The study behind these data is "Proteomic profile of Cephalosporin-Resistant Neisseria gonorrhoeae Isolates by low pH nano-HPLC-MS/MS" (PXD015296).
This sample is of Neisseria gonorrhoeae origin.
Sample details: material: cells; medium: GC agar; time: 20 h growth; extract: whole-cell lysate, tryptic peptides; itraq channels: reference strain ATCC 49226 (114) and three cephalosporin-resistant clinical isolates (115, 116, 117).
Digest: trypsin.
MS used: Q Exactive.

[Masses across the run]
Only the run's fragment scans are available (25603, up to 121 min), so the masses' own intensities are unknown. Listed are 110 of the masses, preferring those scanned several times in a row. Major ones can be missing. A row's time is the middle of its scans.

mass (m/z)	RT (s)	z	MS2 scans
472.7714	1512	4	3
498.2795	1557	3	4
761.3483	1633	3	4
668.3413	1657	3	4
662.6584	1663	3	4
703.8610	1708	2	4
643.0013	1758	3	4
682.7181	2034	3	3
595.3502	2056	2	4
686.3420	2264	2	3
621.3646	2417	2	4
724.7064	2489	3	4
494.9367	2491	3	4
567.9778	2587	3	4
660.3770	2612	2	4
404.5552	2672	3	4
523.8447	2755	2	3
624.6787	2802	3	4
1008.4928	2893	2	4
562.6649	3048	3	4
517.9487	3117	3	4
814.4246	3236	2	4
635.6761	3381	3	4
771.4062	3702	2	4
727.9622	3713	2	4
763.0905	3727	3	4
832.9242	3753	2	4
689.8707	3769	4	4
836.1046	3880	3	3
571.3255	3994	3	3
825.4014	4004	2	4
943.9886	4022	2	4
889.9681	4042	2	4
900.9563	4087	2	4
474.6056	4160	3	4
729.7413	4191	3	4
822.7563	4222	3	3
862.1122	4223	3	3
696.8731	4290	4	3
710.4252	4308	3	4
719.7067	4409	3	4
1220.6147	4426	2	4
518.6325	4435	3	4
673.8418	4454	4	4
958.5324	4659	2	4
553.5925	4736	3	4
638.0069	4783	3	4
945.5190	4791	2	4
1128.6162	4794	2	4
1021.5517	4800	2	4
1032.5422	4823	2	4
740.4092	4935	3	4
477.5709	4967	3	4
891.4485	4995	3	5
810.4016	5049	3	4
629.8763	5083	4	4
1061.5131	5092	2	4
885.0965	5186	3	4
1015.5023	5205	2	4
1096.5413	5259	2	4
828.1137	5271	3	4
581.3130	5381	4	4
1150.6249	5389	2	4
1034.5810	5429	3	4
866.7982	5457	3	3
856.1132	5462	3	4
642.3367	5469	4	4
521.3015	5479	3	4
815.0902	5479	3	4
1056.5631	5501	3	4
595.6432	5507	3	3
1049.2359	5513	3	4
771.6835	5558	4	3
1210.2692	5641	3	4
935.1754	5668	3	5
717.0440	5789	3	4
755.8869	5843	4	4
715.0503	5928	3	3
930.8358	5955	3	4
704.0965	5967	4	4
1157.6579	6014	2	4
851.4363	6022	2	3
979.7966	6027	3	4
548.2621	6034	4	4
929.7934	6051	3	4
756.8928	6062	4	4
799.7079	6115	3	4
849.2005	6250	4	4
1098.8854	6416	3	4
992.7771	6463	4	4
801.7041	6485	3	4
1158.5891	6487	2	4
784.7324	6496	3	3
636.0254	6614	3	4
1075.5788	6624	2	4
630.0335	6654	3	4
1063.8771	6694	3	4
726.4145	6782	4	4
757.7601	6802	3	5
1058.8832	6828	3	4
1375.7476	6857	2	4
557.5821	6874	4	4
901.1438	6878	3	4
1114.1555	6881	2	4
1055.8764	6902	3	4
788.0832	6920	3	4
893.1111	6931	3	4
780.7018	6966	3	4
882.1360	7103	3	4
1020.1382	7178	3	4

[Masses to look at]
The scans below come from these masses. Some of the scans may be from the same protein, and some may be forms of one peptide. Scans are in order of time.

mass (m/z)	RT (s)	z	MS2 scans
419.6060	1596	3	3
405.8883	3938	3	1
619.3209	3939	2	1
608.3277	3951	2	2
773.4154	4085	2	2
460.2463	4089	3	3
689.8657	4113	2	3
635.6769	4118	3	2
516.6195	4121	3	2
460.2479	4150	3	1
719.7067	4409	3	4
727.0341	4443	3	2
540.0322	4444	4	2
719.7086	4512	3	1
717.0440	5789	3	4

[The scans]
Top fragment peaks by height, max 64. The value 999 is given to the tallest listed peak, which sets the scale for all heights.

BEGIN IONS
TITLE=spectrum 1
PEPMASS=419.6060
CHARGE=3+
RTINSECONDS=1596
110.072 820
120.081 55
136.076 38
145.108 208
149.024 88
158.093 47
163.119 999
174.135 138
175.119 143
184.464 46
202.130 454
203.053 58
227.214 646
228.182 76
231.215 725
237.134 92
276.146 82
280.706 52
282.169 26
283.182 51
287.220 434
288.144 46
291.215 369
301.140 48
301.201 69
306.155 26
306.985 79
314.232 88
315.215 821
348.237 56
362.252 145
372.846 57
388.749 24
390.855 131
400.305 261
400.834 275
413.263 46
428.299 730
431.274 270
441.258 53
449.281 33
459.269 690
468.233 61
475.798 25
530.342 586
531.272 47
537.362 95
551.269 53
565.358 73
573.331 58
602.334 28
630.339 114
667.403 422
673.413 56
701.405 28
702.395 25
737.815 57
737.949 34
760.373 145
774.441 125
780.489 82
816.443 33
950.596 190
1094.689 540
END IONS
Peptide matches: none found

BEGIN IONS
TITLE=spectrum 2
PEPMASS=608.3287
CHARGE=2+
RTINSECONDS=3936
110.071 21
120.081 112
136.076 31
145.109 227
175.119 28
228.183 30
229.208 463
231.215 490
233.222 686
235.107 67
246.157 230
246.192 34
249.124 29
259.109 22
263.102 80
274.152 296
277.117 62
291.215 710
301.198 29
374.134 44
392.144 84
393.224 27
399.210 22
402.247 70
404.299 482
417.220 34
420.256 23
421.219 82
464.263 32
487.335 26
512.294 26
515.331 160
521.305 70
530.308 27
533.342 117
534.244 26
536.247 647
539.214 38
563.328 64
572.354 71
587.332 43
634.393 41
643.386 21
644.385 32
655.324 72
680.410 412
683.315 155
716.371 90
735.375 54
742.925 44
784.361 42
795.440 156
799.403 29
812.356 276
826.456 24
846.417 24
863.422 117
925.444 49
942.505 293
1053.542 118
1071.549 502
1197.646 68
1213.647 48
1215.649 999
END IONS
Peptide matches: {"(+144.10)-EFDFEIK(+144.10)": "very high"}
Protein: Serine--tRNA ligase (serS, Q5F752)
Assignments: p+ at 1215.65; y1+ at 291.22; b3+ at 536.25; y2+ at 404.30; y4+ at 680.41; b1+ at 274.15; y6+ at 942.51; b5+ at 812.36; a1+ at 246.16; cleaved tag at 145.11; y3-H2O+ at 515.33; y5+ at 795.44; b4+ at 683.32; y3+ at 533.34; F immonium at 120.08; int(DFE) at 392.14; b2+ at 421.22; int(FD) at 263.10; a4+ at 655.32; int(FD-CO) at 235.11; int(FE) at 277.12; b6+ at 925.44; int(DFE-H2O) at 374.13; a5+ at 784.36; int(FDFE) at 539.21; int(FE-CO) at 249.12; a2+ at 393.22; int(FE-H2O) at 259.11
Probable second peptide in the scan: (+144.10)-NASLGEM(+15.99)ISQLTEK(+144.10), charge 3, m/z 608.99; its peaks: b3+ at 417.22; y2+ at 420.26; y3+ at 521.31; b4+ at 530.31; y4+ at 634.39; b6+ at 716.37

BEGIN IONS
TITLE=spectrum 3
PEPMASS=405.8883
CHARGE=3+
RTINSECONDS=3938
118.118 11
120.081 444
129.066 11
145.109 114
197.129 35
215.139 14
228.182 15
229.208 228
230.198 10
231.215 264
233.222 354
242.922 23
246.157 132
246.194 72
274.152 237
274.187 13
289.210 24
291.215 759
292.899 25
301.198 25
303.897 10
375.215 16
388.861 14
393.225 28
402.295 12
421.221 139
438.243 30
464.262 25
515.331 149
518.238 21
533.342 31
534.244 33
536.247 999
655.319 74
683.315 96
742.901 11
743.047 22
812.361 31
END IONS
Same neutral mass as scan 2, in a different charge state and at about the same time. The peaks in common include that scan's b1+, b2+, b3+, b4+, b5+, y1+ and y3+.
Peptide matches: {"(+144.10)-EFDFEIK(+144.10)": "very high"}
Protein: Serine--tRNA ligase (serS, Q5F752)
Assignments: b3+ at 536.25; y1+ at 291.22; F immonium at 120.08; b1+ at 274.15; y3-H2O+ at 515.33; b2+ at 421.22; a1+ at 246.16; cleaved tag at 145.11; b4+ at 683.32; a4+ at 655.32; y3+ at 533.34; b5+ at 812.36; a2+ at 393.23; b3-H2O+ at 518.24; y1-NH3+ at 274.19

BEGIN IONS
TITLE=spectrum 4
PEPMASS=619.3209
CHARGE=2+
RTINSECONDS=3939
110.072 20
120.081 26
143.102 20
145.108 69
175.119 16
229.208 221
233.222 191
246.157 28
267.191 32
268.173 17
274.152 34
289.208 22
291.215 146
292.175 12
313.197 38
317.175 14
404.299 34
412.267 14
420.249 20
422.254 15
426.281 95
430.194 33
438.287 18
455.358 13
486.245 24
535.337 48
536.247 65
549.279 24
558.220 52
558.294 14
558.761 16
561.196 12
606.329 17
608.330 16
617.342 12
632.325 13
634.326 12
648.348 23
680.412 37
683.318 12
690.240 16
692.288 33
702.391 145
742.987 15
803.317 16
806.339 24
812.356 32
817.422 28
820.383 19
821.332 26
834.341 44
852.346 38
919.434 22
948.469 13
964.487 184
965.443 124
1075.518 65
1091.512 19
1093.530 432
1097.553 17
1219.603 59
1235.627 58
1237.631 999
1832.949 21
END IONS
Against scan 3, this peptide measures about 21.98 Da heavier. Recurring here: scan 3's b1+, b3+, b4+ and y1+. Shifted by that mass: that scan's b5+ to 834.34.
Peptide matches: {"(+144.10)-EFDFEIK(+144.10) plus a sodium ion in place of a proton (+21.982 Da), site not determined": "high"}
Protein: Serine--tRNA ligase (serS, Q5F752)
Assignments: p+ at 1237.63; y6+ at 964.49; y1+ at 291.22; y4+ at 702.39; cleaved tag at 145.11; b3+ at 536.25; b5+ at 834.34; y2+ at 404.30; b1+ at 274.15; a1+ at 246.16; y5+ at 817.42; F immonium at 120.08; b4+ at 683.32

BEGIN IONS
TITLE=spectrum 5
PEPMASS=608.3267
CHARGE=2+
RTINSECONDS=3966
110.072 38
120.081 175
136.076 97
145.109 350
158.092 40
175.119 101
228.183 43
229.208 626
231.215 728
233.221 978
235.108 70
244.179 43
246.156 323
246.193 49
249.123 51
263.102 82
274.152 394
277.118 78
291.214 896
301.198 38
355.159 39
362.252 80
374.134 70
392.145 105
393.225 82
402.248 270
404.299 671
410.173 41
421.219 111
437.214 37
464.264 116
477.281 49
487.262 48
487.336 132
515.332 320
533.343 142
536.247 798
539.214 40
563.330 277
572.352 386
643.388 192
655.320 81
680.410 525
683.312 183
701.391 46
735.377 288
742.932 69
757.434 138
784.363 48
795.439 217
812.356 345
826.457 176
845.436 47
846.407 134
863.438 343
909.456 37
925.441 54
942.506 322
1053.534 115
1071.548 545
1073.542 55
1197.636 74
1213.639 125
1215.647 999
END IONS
Same precursor as scan 2. Shared peaks include scan 2's b5+, b6+, y1+, y2+, y3+, y4+, y5+ and y6+.
Peptide matches: {"(+144.10)-EFDFEIK(+144.10)": "very high"}
Protein: Serine--tRNA ligase (serS, Q5F752)
Assignments: p+ at 1215.65; y1+ at 291.21; b3+ at 536.25; y2+ at 404.30; y4+ at 680.41; b1+ at 274.15; cleaved tag at 145.11; b5+ at 812.36; a1+ at 246.16; y6+ at 942.51; y3-H2O+ at 515.33; y5+ at 795.44; b4+ at 683.31; F immonium at 120.08; y3+ at 533.34; b2+ at 421.22; int(DFE) at 392.15; a2+ at 393.23; a4+ at 655.32; int(DFE-H2O) at 374.13; b6+ at 925.44; a5+ at 784.36; int(FDF) at 410.17; int(FDFE) at 539.21

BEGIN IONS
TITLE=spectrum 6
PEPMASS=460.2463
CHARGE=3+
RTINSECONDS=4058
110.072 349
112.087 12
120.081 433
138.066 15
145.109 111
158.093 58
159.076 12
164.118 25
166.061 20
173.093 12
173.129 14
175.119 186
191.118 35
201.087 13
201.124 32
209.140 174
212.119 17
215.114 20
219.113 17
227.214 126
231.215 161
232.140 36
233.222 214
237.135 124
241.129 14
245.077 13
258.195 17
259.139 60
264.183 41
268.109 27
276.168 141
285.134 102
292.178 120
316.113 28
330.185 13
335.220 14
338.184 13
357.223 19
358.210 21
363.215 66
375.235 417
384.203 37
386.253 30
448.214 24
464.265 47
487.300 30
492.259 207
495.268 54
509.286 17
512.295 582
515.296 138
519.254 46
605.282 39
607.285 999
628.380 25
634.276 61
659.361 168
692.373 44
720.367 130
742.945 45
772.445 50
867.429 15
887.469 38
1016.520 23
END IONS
Peptide matches: {"(+144.10)-FAEDLFHVTR": "very high"}
Protein: Serine--tRNA ligase (serS, Q5F752)
Assignments: b4+ at 607.29; y4+ at 512.30; F immonium at 120.08; y3+ at 375.24; H immonium at 110.07; b3+ at 492.26; y1+ at 175.12; int(HV-CO) at 209.14; y5+ at 659.36; y2+ at 276.17; b5+ at 720.37; int(HV) at 237.14; b1+ at 292.18; cleaved tag at 145.11; int(FH) at 285.13; b2+ at 363.22; y2-NH3+ at 259.14; y1-NH3+ at 158.09; y4-NH3+ at 495.27; y6+ at 772.45; a3+ at 464.27; a5+ at 692.37; a1+ at 264.18; y7+ at 887.47; int(FHV) at 384.20; int(VT) at 201.12; int(AED) at 316.11; y8+ at 1016.52; y3-NH3+ at 358.21; y3-H2O+ at 357.22; b6+ at 867.43; a2+ at 335.22; int(VT-CO) at 173.13; y5++ at 330.19; int(HVT) at 338.18; int(AE) at 201.09; int(ED) at 245.08; int(AE-CO) at 173.09; R-NH3 immonium at 112.09
Probable second peptide in the scan: (+144.10)-LAGELIDASEGR, charge 3, m/z 458.92; its peaks: y2+ at 232.14; b3+ at 386.25; y4+ at 448.21; b4+ at 515.30; y5+ at 519.25; b5+ at 628.38; y6+ at 634.28

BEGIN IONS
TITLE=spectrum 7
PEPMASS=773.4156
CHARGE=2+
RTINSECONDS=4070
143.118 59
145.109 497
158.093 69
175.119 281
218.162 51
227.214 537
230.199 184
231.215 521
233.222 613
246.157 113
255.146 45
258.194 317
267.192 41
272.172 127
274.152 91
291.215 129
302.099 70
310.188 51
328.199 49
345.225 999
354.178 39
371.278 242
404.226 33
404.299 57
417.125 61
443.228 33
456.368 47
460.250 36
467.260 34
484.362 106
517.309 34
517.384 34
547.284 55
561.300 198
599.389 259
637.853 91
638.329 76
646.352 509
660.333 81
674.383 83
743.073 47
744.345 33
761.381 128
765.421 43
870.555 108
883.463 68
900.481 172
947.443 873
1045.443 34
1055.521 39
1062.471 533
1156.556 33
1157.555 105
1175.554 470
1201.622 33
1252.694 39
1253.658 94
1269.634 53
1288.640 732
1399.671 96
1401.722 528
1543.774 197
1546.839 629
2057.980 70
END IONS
Peptide matches: {"(+144.10)-ILLDGEDVSDGIR": "very high"}
Protein: Cytidylate kinase (cmk, Q5F904)
Assignments: y3+ at 345.23; y9+ at 947.44; y12+ at 1288.64; y10+ at 1062.47; y6+ at 646.35; cleaved tag at 145.11; y11+ at 1175.55; b1+ at 258.19; y1+ at 175.12; b4+ at 599.39; b2+ at 371.28; a1+ at 230.20; b7+ at 900.48; y7+ at 761.38; b3+ at 484.36; y11-H2O+ at 1157.56; int(DGE) at 302.10; y1-NH3+ at 158.09; int(DGED) at 417.13; y5+ at 547.28; y3-NH3+ at 328.20; a3+ at 456.37; y4+ at 460.25; y10-NH3+ at 1045.44; y4-NH3+ at 443.23

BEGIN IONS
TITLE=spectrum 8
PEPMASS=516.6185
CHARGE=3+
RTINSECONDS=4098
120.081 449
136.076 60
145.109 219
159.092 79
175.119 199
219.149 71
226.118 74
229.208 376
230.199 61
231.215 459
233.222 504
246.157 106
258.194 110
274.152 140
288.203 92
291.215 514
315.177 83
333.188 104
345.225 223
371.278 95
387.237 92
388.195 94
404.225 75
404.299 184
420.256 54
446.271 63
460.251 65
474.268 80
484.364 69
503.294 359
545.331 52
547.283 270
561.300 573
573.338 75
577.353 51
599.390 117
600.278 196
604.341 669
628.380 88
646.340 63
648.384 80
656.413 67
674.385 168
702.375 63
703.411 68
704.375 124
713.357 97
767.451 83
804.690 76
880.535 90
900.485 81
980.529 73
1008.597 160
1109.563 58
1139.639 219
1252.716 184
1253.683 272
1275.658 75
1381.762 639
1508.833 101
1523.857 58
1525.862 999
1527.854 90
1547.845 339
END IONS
Peptide matches: {"(+144.10)-ILLDGEDVSDGIR isolated at M+2": "high"}
Protein: Cytidylate kinase (cmk, Q5F904)
Assignments: y5+ at 547.28; y3+ at 345.23; cleaved tag at 145.11; y1+ at 175.12; b4+ at 599.39; b1+ at 258.19; b2+ at 371.28; y2+ at 288.20; b6-H2O+ at 767.45; b7+ at 900.49; b3+ at 484.36; b5+ at 656.41; y4+ at 460.25; a1+ at 230.20

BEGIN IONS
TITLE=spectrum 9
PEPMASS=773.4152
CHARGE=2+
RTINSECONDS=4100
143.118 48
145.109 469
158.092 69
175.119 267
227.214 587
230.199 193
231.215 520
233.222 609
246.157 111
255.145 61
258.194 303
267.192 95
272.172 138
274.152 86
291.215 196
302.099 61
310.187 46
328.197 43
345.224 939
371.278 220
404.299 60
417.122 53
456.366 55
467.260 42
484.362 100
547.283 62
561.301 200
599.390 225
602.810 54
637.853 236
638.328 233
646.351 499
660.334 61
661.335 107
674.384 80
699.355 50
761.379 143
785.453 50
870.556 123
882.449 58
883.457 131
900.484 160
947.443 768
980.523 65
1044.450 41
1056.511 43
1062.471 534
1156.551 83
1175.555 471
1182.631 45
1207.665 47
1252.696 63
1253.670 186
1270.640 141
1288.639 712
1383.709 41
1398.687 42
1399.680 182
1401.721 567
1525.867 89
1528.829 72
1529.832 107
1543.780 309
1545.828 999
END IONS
Same precursor as scan 7. The peaks in common include that scan's y3+, y5+, y6+, y7+, y9+, y10+, y11+ and y12+.
Peptide matches: {"(+144.10)-ILLDGEDVSDGIR": "very high"}
Protein: Cytidylate kinase (cmk, Q5F904)
Assignments: p+ at 1545.83; y3+ at 345.22; y9+ at 947.44; y12+ at 1288.64; y10+ at 1062.47; y6+ at 646.35; y11+ at 1175.56; cleaved tag at 145.11; b1+ at 258.19; y1+ at 175.12; b4+ at 599.39; b2+ at 371.28; a1+ at 230.20; b7+ at 900.48; y7+ at 761.38; b3+ at 484.36; y1-NH3+ at 158.09; y5+ at 547.28; int(DGE) at 302.10; a3+ at 456.37; int(DGED) at 417.12; b6+ at 785.45; y3-NH3+ at 328.20

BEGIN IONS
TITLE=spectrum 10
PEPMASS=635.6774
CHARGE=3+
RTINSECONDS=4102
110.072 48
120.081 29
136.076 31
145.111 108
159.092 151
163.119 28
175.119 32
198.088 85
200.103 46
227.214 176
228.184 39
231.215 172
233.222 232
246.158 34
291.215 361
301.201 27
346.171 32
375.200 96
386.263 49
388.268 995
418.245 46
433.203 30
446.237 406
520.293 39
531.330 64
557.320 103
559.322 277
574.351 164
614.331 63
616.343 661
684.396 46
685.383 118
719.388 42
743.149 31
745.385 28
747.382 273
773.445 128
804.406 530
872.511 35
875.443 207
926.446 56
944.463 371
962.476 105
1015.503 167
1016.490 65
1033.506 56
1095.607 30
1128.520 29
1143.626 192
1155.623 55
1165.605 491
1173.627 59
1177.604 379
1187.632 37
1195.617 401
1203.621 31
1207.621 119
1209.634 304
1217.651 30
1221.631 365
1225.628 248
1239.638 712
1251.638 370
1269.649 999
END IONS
Peptide matches: {"(+144.10)-TEAIGMGASAVAQWPK(+144.10)": "very high"}
Protein: Cytidylate kinase (cmk, Q5F904)
Assignments: y2+ at 388.27; b5+ at 616.34; b7+ at 804.41; b3+ at 446.24; b9-H2O+ at 944.46; y1+ at 291.22; b4+ at 559.32; b6+ at 747.38; b8+ at 875.44; b10-H2O+ at 1015.50; y3+ at 574.35; W immonium at 159.09; y5+ at 773.45; y4-NH3+ at 685.38; cleaved tag at 145.11; b9+ at 962.48; y3-NH3+ at 557.32; b2+ at 375.20; a4+ at 531.33; b10+ at 1033.51; int(AQ) at 200.10; y4-H2O+ at 684.40; a3+ at 418.25; a6+ at 719.39; y6+ at 872.51; b1+ at 246.16; b12+ at 1203.62

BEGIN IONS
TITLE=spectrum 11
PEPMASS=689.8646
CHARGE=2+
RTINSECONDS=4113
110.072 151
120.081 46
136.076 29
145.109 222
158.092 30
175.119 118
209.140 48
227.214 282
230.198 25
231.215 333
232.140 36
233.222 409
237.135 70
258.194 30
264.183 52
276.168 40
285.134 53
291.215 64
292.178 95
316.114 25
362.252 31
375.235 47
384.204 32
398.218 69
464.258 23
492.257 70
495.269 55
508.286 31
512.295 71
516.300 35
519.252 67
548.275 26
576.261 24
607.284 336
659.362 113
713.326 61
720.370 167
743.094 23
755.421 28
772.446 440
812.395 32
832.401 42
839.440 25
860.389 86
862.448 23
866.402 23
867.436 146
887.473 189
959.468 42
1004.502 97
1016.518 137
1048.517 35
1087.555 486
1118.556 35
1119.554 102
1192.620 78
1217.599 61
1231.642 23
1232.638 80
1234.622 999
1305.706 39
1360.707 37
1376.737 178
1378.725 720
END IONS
The same neutral mass as scan 6, in a different charge state. Shared peaks include scan 6's y1+, y2+, y3+, y4+, y5+, y6+, y7+ and y8+.
Peptide matches: {"(+144.10)-FAEDLFHVTR": "very high"}
Protein: Serine--tRNA ligase (serS, Q5F752)
Assignments: p+ at 1378.73; y9+ at 1087.56; y6+ at 772.45; b4+ at 607.28; cleaved tag at 145.11; y7+ at 887.47; b5+ at 720.37; H immonium at 110.07; b6+ at 867.44; y8+ at 1016.52; y1+ at 175.12; y5+ at 659.36; b7+ at 1004.50; b1+ at 292.18; y4+ at 512.30; b3+ at 492.26; int(LFH) at 398.22; y4-NH3+ at 495.27; a1+ at 264.18; y3+ at 375.24; F immonium at 120.08; y2+ at 276.17; int(FHV) at 384.20; y1-NH3+ at 158.09; y6-NH3+ at 755.42; a6+ at 839.44; int(AED) at 316.11; a3+ at 464.26

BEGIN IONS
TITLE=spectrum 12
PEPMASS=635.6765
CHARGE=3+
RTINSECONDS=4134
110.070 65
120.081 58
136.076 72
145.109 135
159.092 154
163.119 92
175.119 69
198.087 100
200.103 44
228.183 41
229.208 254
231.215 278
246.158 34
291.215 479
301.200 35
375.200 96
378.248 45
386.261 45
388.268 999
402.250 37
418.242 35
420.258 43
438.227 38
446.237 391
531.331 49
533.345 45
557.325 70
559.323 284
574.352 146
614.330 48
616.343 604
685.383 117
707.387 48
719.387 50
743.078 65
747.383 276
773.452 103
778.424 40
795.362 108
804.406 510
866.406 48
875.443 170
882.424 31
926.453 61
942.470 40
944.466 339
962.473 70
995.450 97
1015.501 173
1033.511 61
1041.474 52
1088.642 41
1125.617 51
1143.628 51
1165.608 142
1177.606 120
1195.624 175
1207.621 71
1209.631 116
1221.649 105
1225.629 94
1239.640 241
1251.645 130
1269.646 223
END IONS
The same precursor as scan 10. The peaks in common include that scan's b6+, b7+, b8+, b9+, b10+, y1+, y2+ and y3+.
Peptide matches: {"(+144.10)-TEAIGMGASAVAQWPK(+144.10)": "very high"}
Protein: Cytidylate kinase (cmk, Q5F904)
Assignments: y2+ at 388.27; b5+ at 616.34; b7+ at 804.41; y1+ at 291.22; b3+ at 446.24; b9-H2O+ at 944.47; b4+ at 559.32; b6+ at 747.38; b10-H2O+ at 1015.50; b8+ at 875.44; W immonium at 159.09; y3+ at 574.35; cleaved tag at 145.11; y4-NH3+ at 685.38; b2+ at 375.20; y3-NH3+ at 557.33; b9+ at 962.47; b10+ at 1033.51; a6+ at 719.39; a4+ at 531.33; int(AQ) at 200.10; a3+ at 418.24; b1+ at 246.16

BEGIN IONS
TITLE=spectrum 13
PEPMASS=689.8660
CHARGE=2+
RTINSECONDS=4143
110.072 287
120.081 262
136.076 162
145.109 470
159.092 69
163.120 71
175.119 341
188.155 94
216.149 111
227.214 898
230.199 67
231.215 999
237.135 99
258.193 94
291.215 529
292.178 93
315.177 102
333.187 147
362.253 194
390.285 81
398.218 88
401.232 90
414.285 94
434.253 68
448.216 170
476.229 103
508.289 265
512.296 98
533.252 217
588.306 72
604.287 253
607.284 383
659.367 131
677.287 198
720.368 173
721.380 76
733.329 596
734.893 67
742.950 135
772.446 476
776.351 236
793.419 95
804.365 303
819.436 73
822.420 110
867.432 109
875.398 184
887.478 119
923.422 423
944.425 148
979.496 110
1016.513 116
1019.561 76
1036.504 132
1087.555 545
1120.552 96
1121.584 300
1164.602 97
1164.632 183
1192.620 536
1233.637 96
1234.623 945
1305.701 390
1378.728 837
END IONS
The same neutral mass as scan 6, in a different charge state. The peaks in common include scan 6's b5+, b6+, y1+, y4+, y5+, y6+, y7+ and y8+.
Peptide matches: {"(+144.10)-FAEDLFHVTR": "very high"}
Protein: Serine--tRNA ligase (serS, Q5F752)
Assignments: p+ at 1378.73; y9+ at 1087.56; y6+ at 772.45; cleaved tag at 145.11; b4+ at 607.28; y1+ at 175.12; H immonium at 110.07; F immonium at 120.08; b5+ at 720.37; y5+ at 659.37; y7+ at 887.48; y8+ at 1016.51; b6+ at 867.43; y4+ at 512.30; b1+ at 292.18; int(LFH) at 398.22

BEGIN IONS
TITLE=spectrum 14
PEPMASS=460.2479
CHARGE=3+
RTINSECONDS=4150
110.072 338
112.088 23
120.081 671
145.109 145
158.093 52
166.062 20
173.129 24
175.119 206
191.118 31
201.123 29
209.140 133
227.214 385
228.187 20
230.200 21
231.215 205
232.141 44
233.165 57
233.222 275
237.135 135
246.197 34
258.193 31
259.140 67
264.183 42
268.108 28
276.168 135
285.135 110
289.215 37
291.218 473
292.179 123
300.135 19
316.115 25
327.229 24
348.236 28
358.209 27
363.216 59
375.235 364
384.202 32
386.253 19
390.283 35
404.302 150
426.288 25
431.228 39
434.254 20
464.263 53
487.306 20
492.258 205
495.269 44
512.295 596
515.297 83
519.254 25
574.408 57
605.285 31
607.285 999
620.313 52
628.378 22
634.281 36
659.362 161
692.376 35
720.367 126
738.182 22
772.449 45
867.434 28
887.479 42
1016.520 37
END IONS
Same neutral mass as scan 13, in a different charge state and at about the same time. Recurring here: that scan's b5+, b6+, y1+, y4+, y5+, y6+, y7+ and y8+.
Peptide matches: {"(+144.10)-FAEDLFHVTR": "very high"}
Protein: Serine--tRNA ligase (serS, Q5F752)
Assignments: b4+ at 607.29; F immonium at 120.08; y4+ at 512.30; y3+ at 375.24; H immonium at 110.07; y1+ at 175.12; b3+ at 492.26; y5+ at 659.36; cleaved tag at 145.11; y2+ at 276.17; int(HV) at 237.14; int(HV-CO) at 209.14; b5+ at 720.37; b1+ at 292.18; int(FH) at 285.14; y2-NH3+ at 259.14; b2+ at 363.22; a3+ at 464.26; y1-NH3+ at 158.09; y6+ at 772.45; y4-NH3+ at 495.27; y7+ at 887.48; a1+ at 264.18; y8+ at 1016.52; a5+ at 692.38; int(FHV) at 384.20; int(VT) at 201.12; b6+ at 867.43; y3-NH3+ at 358.21; int(AED) at 316.12; int(VT-CO) at 173.13; R-NH3 immonium at 112.09

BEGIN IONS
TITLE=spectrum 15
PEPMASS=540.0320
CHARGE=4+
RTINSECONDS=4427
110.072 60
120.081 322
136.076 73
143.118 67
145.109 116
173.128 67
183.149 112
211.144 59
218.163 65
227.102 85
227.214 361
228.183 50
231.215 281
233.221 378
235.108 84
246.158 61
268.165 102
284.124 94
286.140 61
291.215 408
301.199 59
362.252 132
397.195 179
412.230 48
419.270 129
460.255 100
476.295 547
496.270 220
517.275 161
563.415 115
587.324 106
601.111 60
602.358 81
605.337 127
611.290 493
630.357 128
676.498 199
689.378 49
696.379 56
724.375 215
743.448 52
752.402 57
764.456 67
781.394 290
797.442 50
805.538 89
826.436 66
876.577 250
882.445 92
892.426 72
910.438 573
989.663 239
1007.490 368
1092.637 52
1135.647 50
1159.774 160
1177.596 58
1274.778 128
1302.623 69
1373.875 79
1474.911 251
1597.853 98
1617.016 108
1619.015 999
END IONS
Peptide matches: {"(+144.10)-DHVDLGEPLGLDFEGGAK(+144.10)": "very high"}
Protein: Serine--tRNA ligase (serS, Q5F752)
Assignments: b7+ at 910.44; y4+ at 476.30; b4+ at 611.29; y1+ at 291.22; b8+ at 1007.49; F immonium at 120.08; b6+ at 781.39; b5+ at 724.38; b2+ at 397.20; y2+ at 362.25; y3+ at 419.27; y5+ at 605.34; cleaved tag at 145.11; int(PL-CO) at 183.15; y5-H2O+ at 587.32; int(PLG) at 268.17; int(GEP) at 284.12; a7+ at 882.45; int(EP) at 227.10; b7-H2O+ at 892.43; int(DLG) at 286.14; H immonium at 110.07; int(PL) at 211.14; b10+ at 1177.60; y6+ at 752.40; a5+ at 696.38
Probable second peptide in the scan: (+144.10)-TVDGILAELK(+144.10)K(+144.10), charge 3, m/z 540.34; its peaks: b3+ at 460.26; b4+ at 517.28; y2+ at 563.42; b5+ at 630.36; y3+ at 676.50; y4+ at 805.54; y5+ at 876.58; y6+ at 989.66

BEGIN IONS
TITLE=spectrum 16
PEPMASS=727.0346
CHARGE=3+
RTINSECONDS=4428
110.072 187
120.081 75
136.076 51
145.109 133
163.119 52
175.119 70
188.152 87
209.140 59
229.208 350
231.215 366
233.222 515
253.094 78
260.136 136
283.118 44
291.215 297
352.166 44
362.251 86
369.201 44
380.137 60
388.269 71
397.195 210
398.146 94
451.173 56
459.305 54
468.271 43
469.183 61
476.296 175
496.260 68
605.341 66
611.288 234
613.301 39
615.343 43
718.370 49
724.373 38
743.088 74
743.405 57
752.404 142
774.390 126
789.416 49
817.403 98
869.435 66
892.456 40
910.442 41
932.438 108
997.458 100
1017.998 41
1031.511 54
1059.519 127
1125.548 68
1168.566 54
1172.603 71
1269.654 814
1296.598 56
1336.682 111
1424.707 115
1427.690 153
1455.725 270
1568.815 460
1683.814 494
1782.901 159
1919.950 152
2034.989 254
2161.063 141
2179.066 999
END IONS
Compared with scan 15, this peptide measures about 21.98 Da heavier. Shared peaks include scan 15's b4+, b5+, b7+, y1+, y2+, y4+, y5+ and y6+.
Peptide matches: {"(+144.10)-DHVDLGEPLGLDFEGGAK(+144.10) + a sodium ion in place of a proton (+21.982 Da) (site open)": "high"}
Protein: Serine--tRNA ligase (serS, Q5F752)
Assignments: y11+ at 1269.65; y15+ at 1683.81; y14+ at 1568.82; y1+ at 291.22; y13+ at 1455.73; b4+ at 611.29; b2+ at 397.20; H immonium at 110.07; y4+ at 476.30; y16+ at 1782.90; b12+ at 1427.69; y17+ at 1919.95; y6+ at 752.40; b1+ at 260.14; cleaved tag at 145.11; y9+ at 1059.52; y2+ at 362.25; F immonium at 120.08; y10+ at 1172.60; b3+ at 496.26; y5+ at 605.34; a2+ at 369.20; a3+ at 468.27; b7+ at 910.44; b5+ at 724.37

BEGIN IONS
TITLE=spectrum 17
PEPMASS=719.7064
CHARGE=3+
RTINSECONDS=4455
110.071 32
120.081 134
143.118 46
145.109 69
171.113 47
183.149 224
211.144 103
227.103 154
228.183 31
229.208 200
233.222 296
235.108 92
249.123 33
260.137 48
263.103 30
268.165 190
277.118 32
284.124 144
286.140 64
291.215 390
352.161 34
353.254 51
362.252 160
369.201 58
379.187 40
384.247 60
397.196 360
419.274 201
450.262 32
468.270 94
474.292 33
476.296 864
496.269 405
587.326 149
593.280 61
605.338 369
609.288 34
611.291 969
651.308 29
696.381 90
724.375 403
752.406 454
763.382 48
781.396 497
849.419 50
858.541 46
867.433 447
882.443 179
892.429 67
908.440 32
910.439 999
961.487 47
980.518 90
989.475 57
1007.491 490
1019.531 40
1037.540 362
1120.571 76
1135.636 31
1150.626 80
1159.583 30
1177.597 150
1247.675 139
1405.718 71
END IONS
Same neutral mass as scan 15, in a different charge state and at about the same time. Recurring here: that scan's b8+, b10+, y1+, y2+, y3+, y4+, y5+ and y6+.
Peptide matches: {"(+144.10)-DHVDLGEPLGLDFEGGAK(+144.10)": "very high"}
Protein: Serine--tRNA ligase (serS, Q5F752)
Assignments: b7+ at 910.44; b4+ at 611.29; y4+ at 476.30; b6+ at 781.40; b8+ at 1007.49; y6+ at 752.41; y7+ at 867.43; b3+ at 496.27; b5+ at 724.38; y1+ at 291.22; y5+ at 605.34; y9+ at 1037.54; b2+ at 397.20; int(PL-CO) at 183.15; y3+ at 419.27; int(PLG) at 268.17; a7+ at 882.44; y2+ at 362.25; int(EP) at 227.10; b10+ at 1177.60; y5-H2O+ at 587.33; int(GEP) at 284.12; y11+ at 1247.68; F immonium at 120.08; int(PL) at 211.14; a3+ at 468.27; int(DF-CO) at 235.11; y8+ at 980.52; a5+ at 696.38; y10+ at 1150.63; b9+ at 1120.57; b12+ at 1405.72; cleaved tag at 145.11; b7-H2O+ at 892.43; int(DLG) at 286.14; b4-H2O+ at 593.28; a2+ at 369.20; b8-H2O+ at 989.48; y7-H2O+ at 849.42; b6-H2O+ at 763.38; b1+ at 260.14; int(LG) at 171.11; int(LG-CO) at 143.12; b2-H2O+ at 379.19; y9-H2O+ at 1019.53; int(HVD) at 352.16; int(FE-CO) at 249.12; int(FE) at 277.12; H immonium at 110.07; b10-H2O+ at 1159.58; int(DF) at 263.10

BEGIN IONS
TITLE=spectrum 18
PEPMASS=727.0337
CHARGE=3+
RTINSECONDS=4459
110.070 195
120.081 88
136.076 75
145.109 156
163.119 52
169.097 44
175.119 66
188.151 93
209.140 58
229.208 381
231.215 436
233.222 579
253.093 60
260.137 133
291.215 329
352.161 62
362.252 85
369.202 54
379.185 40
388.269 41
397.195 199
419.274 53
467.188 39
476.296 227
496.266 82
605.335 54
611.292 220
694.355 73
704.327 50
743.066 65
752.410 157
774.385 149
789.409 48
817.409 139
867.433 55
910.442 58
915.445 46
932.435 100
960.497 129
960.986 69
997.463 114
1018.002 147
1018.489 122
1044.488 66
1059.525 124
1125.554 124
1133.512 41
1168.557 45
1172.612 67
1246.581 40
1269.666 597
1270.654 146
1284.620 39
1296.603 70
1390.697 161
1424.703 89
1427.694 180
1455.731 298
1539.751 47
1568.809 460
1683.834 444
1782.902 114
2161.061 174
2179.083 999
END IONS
Same precursor as scan 16. Shared peaks include that scan's y6+, y9+, y10+, y11+, y13+, y14+, y15+ and y16+.
Peptide matches: {"(+144.10)-DHVDLGEPLGLDFEGGAK(+144.10) plus a sodium ion in place of a proton (+21.982 Da), site not determined": "high"}
Protein: Serine--tRNA ligase (serS, Q5F752)
Assignments: p+ at 2179.08; y11+ at 1269.67; y14+ at 1568.81; y15+ at 1683.83; y1+ at 291.22; y13+ at 1455.73; y4+ at 476.30; b4+ at 611.29; b2+ at 397.20; H immonium at 110.07; b12+ at 1427.69; y6+ at 752.41; cleaved tag at 145.11; b1+ at 260.14; y17++ at 960.50; y9+ at 1059.53; y16+ at 1782.90; F immonium at 120.08; y2+ at 362.25; b3+ at 496.27; y10+ at 1172.61; int(HVD) at 352.16; b7+ at 910.44; a2+ at 369.20; y5+ at 605.34; y3+ at 419.27; b2-H2O+ at 379.19

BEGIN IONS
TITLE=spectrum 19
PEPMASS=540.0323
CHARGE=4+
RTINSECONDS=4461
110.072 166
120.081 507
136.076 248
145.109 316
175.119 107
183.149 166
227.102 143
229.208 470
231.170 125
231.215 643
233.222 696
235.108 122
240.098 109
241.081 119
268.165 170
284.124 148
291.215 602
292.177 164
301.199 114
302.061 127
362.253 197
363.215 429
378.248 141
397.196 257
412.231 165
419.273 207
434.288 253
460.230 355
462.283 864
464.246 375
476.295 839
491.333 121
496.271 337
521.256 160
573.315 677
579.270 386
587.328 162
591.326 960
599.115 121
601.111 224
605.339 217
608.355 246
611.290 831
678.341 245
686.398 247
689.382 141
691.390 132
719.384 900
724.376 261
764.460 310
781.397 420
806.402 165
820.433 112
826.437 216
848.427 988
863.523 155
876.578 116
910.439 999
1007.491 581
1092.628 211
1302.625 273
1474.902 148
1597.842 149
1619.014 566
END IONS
Same precursor as scan 15. Recurring here: scan 15's b6+, b7+, b8+, y1+, y2+, y3+, y4+ and y5+.
Peptide matches: {"(+144.10)-DHVDLGEPLGLDFEGGAK(+144.10)": "very high"}
Protein: Serine--tRNA ligase (serS, Q5F752)
Assignments: b7+ at 910.44; y4+ at 476.30; b4+ at 611.29; y1+ at 291.22; b8+ at 1007.49; F immonium at 120.08; b6+ at 781.40; cleaved tag at 145.11; b5+ at 724.38; b2+ at 397.20; y5+ at 605.34; y3+ at 419.27; y2+ at 362.25; int(PLG) at 268.17; H immonium at 110.07; y5-H2O+ at 587.33; int(GEP) at 284.12
Probable second peptide in the scan: (+144.10)-WELLQQVDTSTR, charge 3, m/z 540.62; its peaks: y1+ at 175.12; b2+ at 460.23; y4+ at 464.25; b3+ at 573.32; y5+ at 579.27; y6+ at 678.34; b4+ at 686.40; y7+ at 806.40

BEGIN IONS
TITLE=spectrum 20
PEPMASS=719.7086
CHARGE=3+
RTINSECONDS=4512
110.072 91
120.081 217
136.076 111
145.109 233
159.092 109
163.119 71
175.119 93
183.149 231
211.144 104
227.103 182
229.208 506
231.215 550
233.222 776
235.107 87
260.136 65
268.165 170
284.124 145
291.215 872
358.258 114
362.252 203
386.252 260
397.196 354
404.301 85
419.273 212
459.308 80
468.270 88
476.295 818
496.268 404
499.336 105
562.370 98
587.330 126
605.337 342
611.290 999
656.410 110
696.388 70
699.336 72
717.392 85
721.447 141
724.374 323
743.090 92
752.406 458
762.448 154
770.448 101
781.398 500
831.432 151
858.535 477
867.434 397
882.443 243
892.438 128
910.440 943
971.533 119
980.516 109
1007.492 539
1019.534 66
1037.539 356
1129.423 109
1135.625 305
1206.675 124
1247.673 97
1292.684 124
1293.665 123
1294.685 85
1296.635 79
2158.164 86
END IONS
Same neutral mass as scan 19, at another charge. Shared peaks include that scan's b6+, b7+, b8+, y1+, y2+, y3+, y4+ and y5+.
Peptide matches: {"(+144.10)-DHVDLGEPLGLDFEGGAK(+144.10)": "very high"}
Protein: Serine--tRNA ligase (serS, Q5F752)
Assignments: b4+ at 611.29; b7+ at 910.44; y1+ at 291.22; y4+ at 476.30; b8+ at 1007.49; b6+ at 781.40; y6+ at 752.41; b3+ at 496.27; y7+ at 867.43; y9+ at 1037.54; b2+ at 397.20; y5+ at 605.34; b5+ at 724.37; a7+ at 882.44; cleaved tag at 145.11; int(PL-CO) at 183.15; F immonium at 120.08; y3+ at 419.27; y2+ at 362.25; int(EP) at 227.10; int(PLG) at 268.17; y15++ at 831.43; int(GEP) at 284.12; y5-H2O+ at 587.33; y8+ at 980.52; int(PL) at 211.14; y11+ at 1247.67; H immonium at 110.07; a3+ at 468.27; y9-H2O+ at 1019.53; b1+ at 260.14

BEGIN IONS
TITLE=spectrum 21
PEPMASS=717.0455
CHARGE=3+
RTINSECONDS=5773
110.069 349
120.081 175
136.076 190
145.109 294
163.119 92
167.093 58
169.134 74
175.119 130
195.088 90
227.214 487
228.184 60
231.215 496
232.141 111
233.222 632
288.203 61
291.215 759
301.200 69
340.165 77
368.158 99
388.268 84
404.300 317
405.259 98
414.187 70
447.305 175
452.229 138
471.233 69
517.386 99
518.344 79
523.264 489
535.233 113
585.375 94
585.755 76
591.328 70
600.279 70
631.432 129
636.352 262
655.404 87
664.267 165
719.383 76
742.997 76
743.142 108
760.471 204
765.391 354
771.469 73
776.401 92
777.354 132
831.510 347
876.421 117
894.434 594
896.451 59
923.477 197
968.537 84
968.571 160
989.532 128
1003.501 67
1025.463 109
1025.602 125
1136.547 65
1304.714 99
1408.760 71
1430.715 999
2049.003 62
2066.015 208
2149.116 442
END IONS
Peptide matches: {"(+144.10)-SYGALEEMVGHAENILK(+144.10)": "very high"}
Protein: Serine--tRNA ligase (serS, Q5F752)
Assignments: y1+ at 291.22; b7+ at 894.43; b4+ at 523.26; p+ at 2149.12; b6+ at 765.39; y6+ at 831.51; y2+ at 404.30; cleaved tag at 145.11; b5+ at 636.35; y5+ at 760.47; Y immonium at 136.08; y7+ at 968.57; b3+ at 452.23; y4+ at 631.43; y8+ at 1025.60; b7-H2O+ at 876.42; b1+ at 232.14; b8+ at 1025.46; y3+ at 517.39; int(GH) at 195.09; int(GH-CO) at 167.09

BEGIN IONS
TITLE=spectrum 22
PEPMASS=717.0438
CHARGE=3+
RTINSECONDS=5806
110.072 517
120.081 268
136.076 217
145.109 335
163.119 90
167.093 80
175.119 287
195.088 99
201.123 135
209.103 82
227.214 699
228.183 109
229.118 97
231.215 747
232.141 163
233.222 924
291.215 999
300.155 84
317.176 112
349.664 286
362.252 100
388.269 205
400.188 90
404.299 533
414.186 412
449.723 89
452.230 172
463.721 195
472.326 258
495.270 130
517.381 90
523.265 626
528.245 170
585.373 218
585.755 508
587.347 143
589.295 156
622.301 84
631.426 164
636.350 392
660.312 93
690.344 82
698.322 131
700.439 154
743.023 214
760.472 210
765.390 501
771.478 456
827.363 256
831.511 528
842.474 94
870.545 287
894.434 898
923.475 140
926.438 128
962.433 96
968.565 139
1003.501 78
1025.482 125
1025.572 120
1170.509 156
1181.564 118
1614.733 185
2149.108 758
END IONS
The same precursor as scan 21. The peaks in common include that scan's b8+, y1+, y2+, y3+, y4+, y5+, y6+ and y7+.
Peptide matches: {"(+144.10)-SYGALEEMVGHAENILK(+144.10)": "very high"}
Protein: Serine--tRNA ligase (serS, Q5F752)
Assignments: y1+ at 291.22; b7+ at 894.43; b4+ at 523.27; y2+ at 404.30; y6+ at 831.51; H immonium at 110.07; b6+ at 765.39; b5+ at 636.35; cleaved tag at 145.11; Y immonium at 136.08; y5+ at 760.47; b14-H2O+ at 1614.73; b3+ at 452.23; y4+ at 631.43; b1+ at 232.14; y7+ at 968.57; a4+ at 495.27; b8+ at 1025.48; y8+ at 1025.57; b10+ at 1181.56; y3+ at 517.38

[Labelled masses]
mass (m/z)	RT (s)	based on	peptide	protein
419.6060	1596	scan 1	not assigned	-
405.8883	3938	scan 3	(+144.10)-EFDFEIK(+144.10)	serS
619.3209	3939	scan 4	(+144.10)-EFDFEIK(+144.10) + a sodium ion in place of a proton (+21.982 Da) (site open)	serS
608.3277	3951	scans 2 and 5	(+144.10)-EFDFEIK(+144.10)	serS
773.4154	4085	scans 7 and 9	(+144.10)-ILLDGEDVSDGIR	cmk
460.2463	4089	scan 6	(+144.10)-FAEDLFHVTR	serS
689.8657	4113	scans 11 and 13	(+144.10)-FAEDLFHVTR	serS
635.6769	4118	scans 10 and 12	(+144.10)-TEAIGMGASAVAQWPK(+144.10)	cmk
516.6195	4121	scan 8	(+144.10)-ILLDGEDVSDGIR isolated at M+2	cmk
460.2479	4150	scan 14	(+144.10)-FAEDLFHVTR	serS
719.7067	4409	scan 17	(+144.10)-DHVDLGEPLGLDFEGGAK(+144.10)	serS
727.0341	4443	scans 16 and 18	(+144.10)-DHVDLGEPLGLDFEGGAK(+144.10) with a sodium ion in place of a proton (+21.982 Da) (unlocalised)	serS
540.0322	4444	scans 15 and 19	(+144.10)-DHVDLGEPLGLDFEGGAK(+144.10)	serS
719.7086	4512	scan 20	(+144.10)-DHVDLGEPLGLDFEGGAK(+144.10)	serS
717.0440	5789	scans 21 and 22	(+144.10)-SYGALEEMVGHAENILK(+144.10)	serS

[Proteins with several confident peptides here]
- Scans 2, 3, 4, 5, 6, 11, 13, 14, 15, 16, 17, 18, 19, 20, 21 and 22: 4 peptides of Serine--tRNA ligase (serS, Q5F752). These scans cover residues 133-157, 214-223 and 301-317 of its 431 residues.
- Scans 7, 8, 9, 10 and 12: 2 peptides of Cytidylate kinase (cmk, Q5F904). These scans cover residues 75-103 of its 218 residues.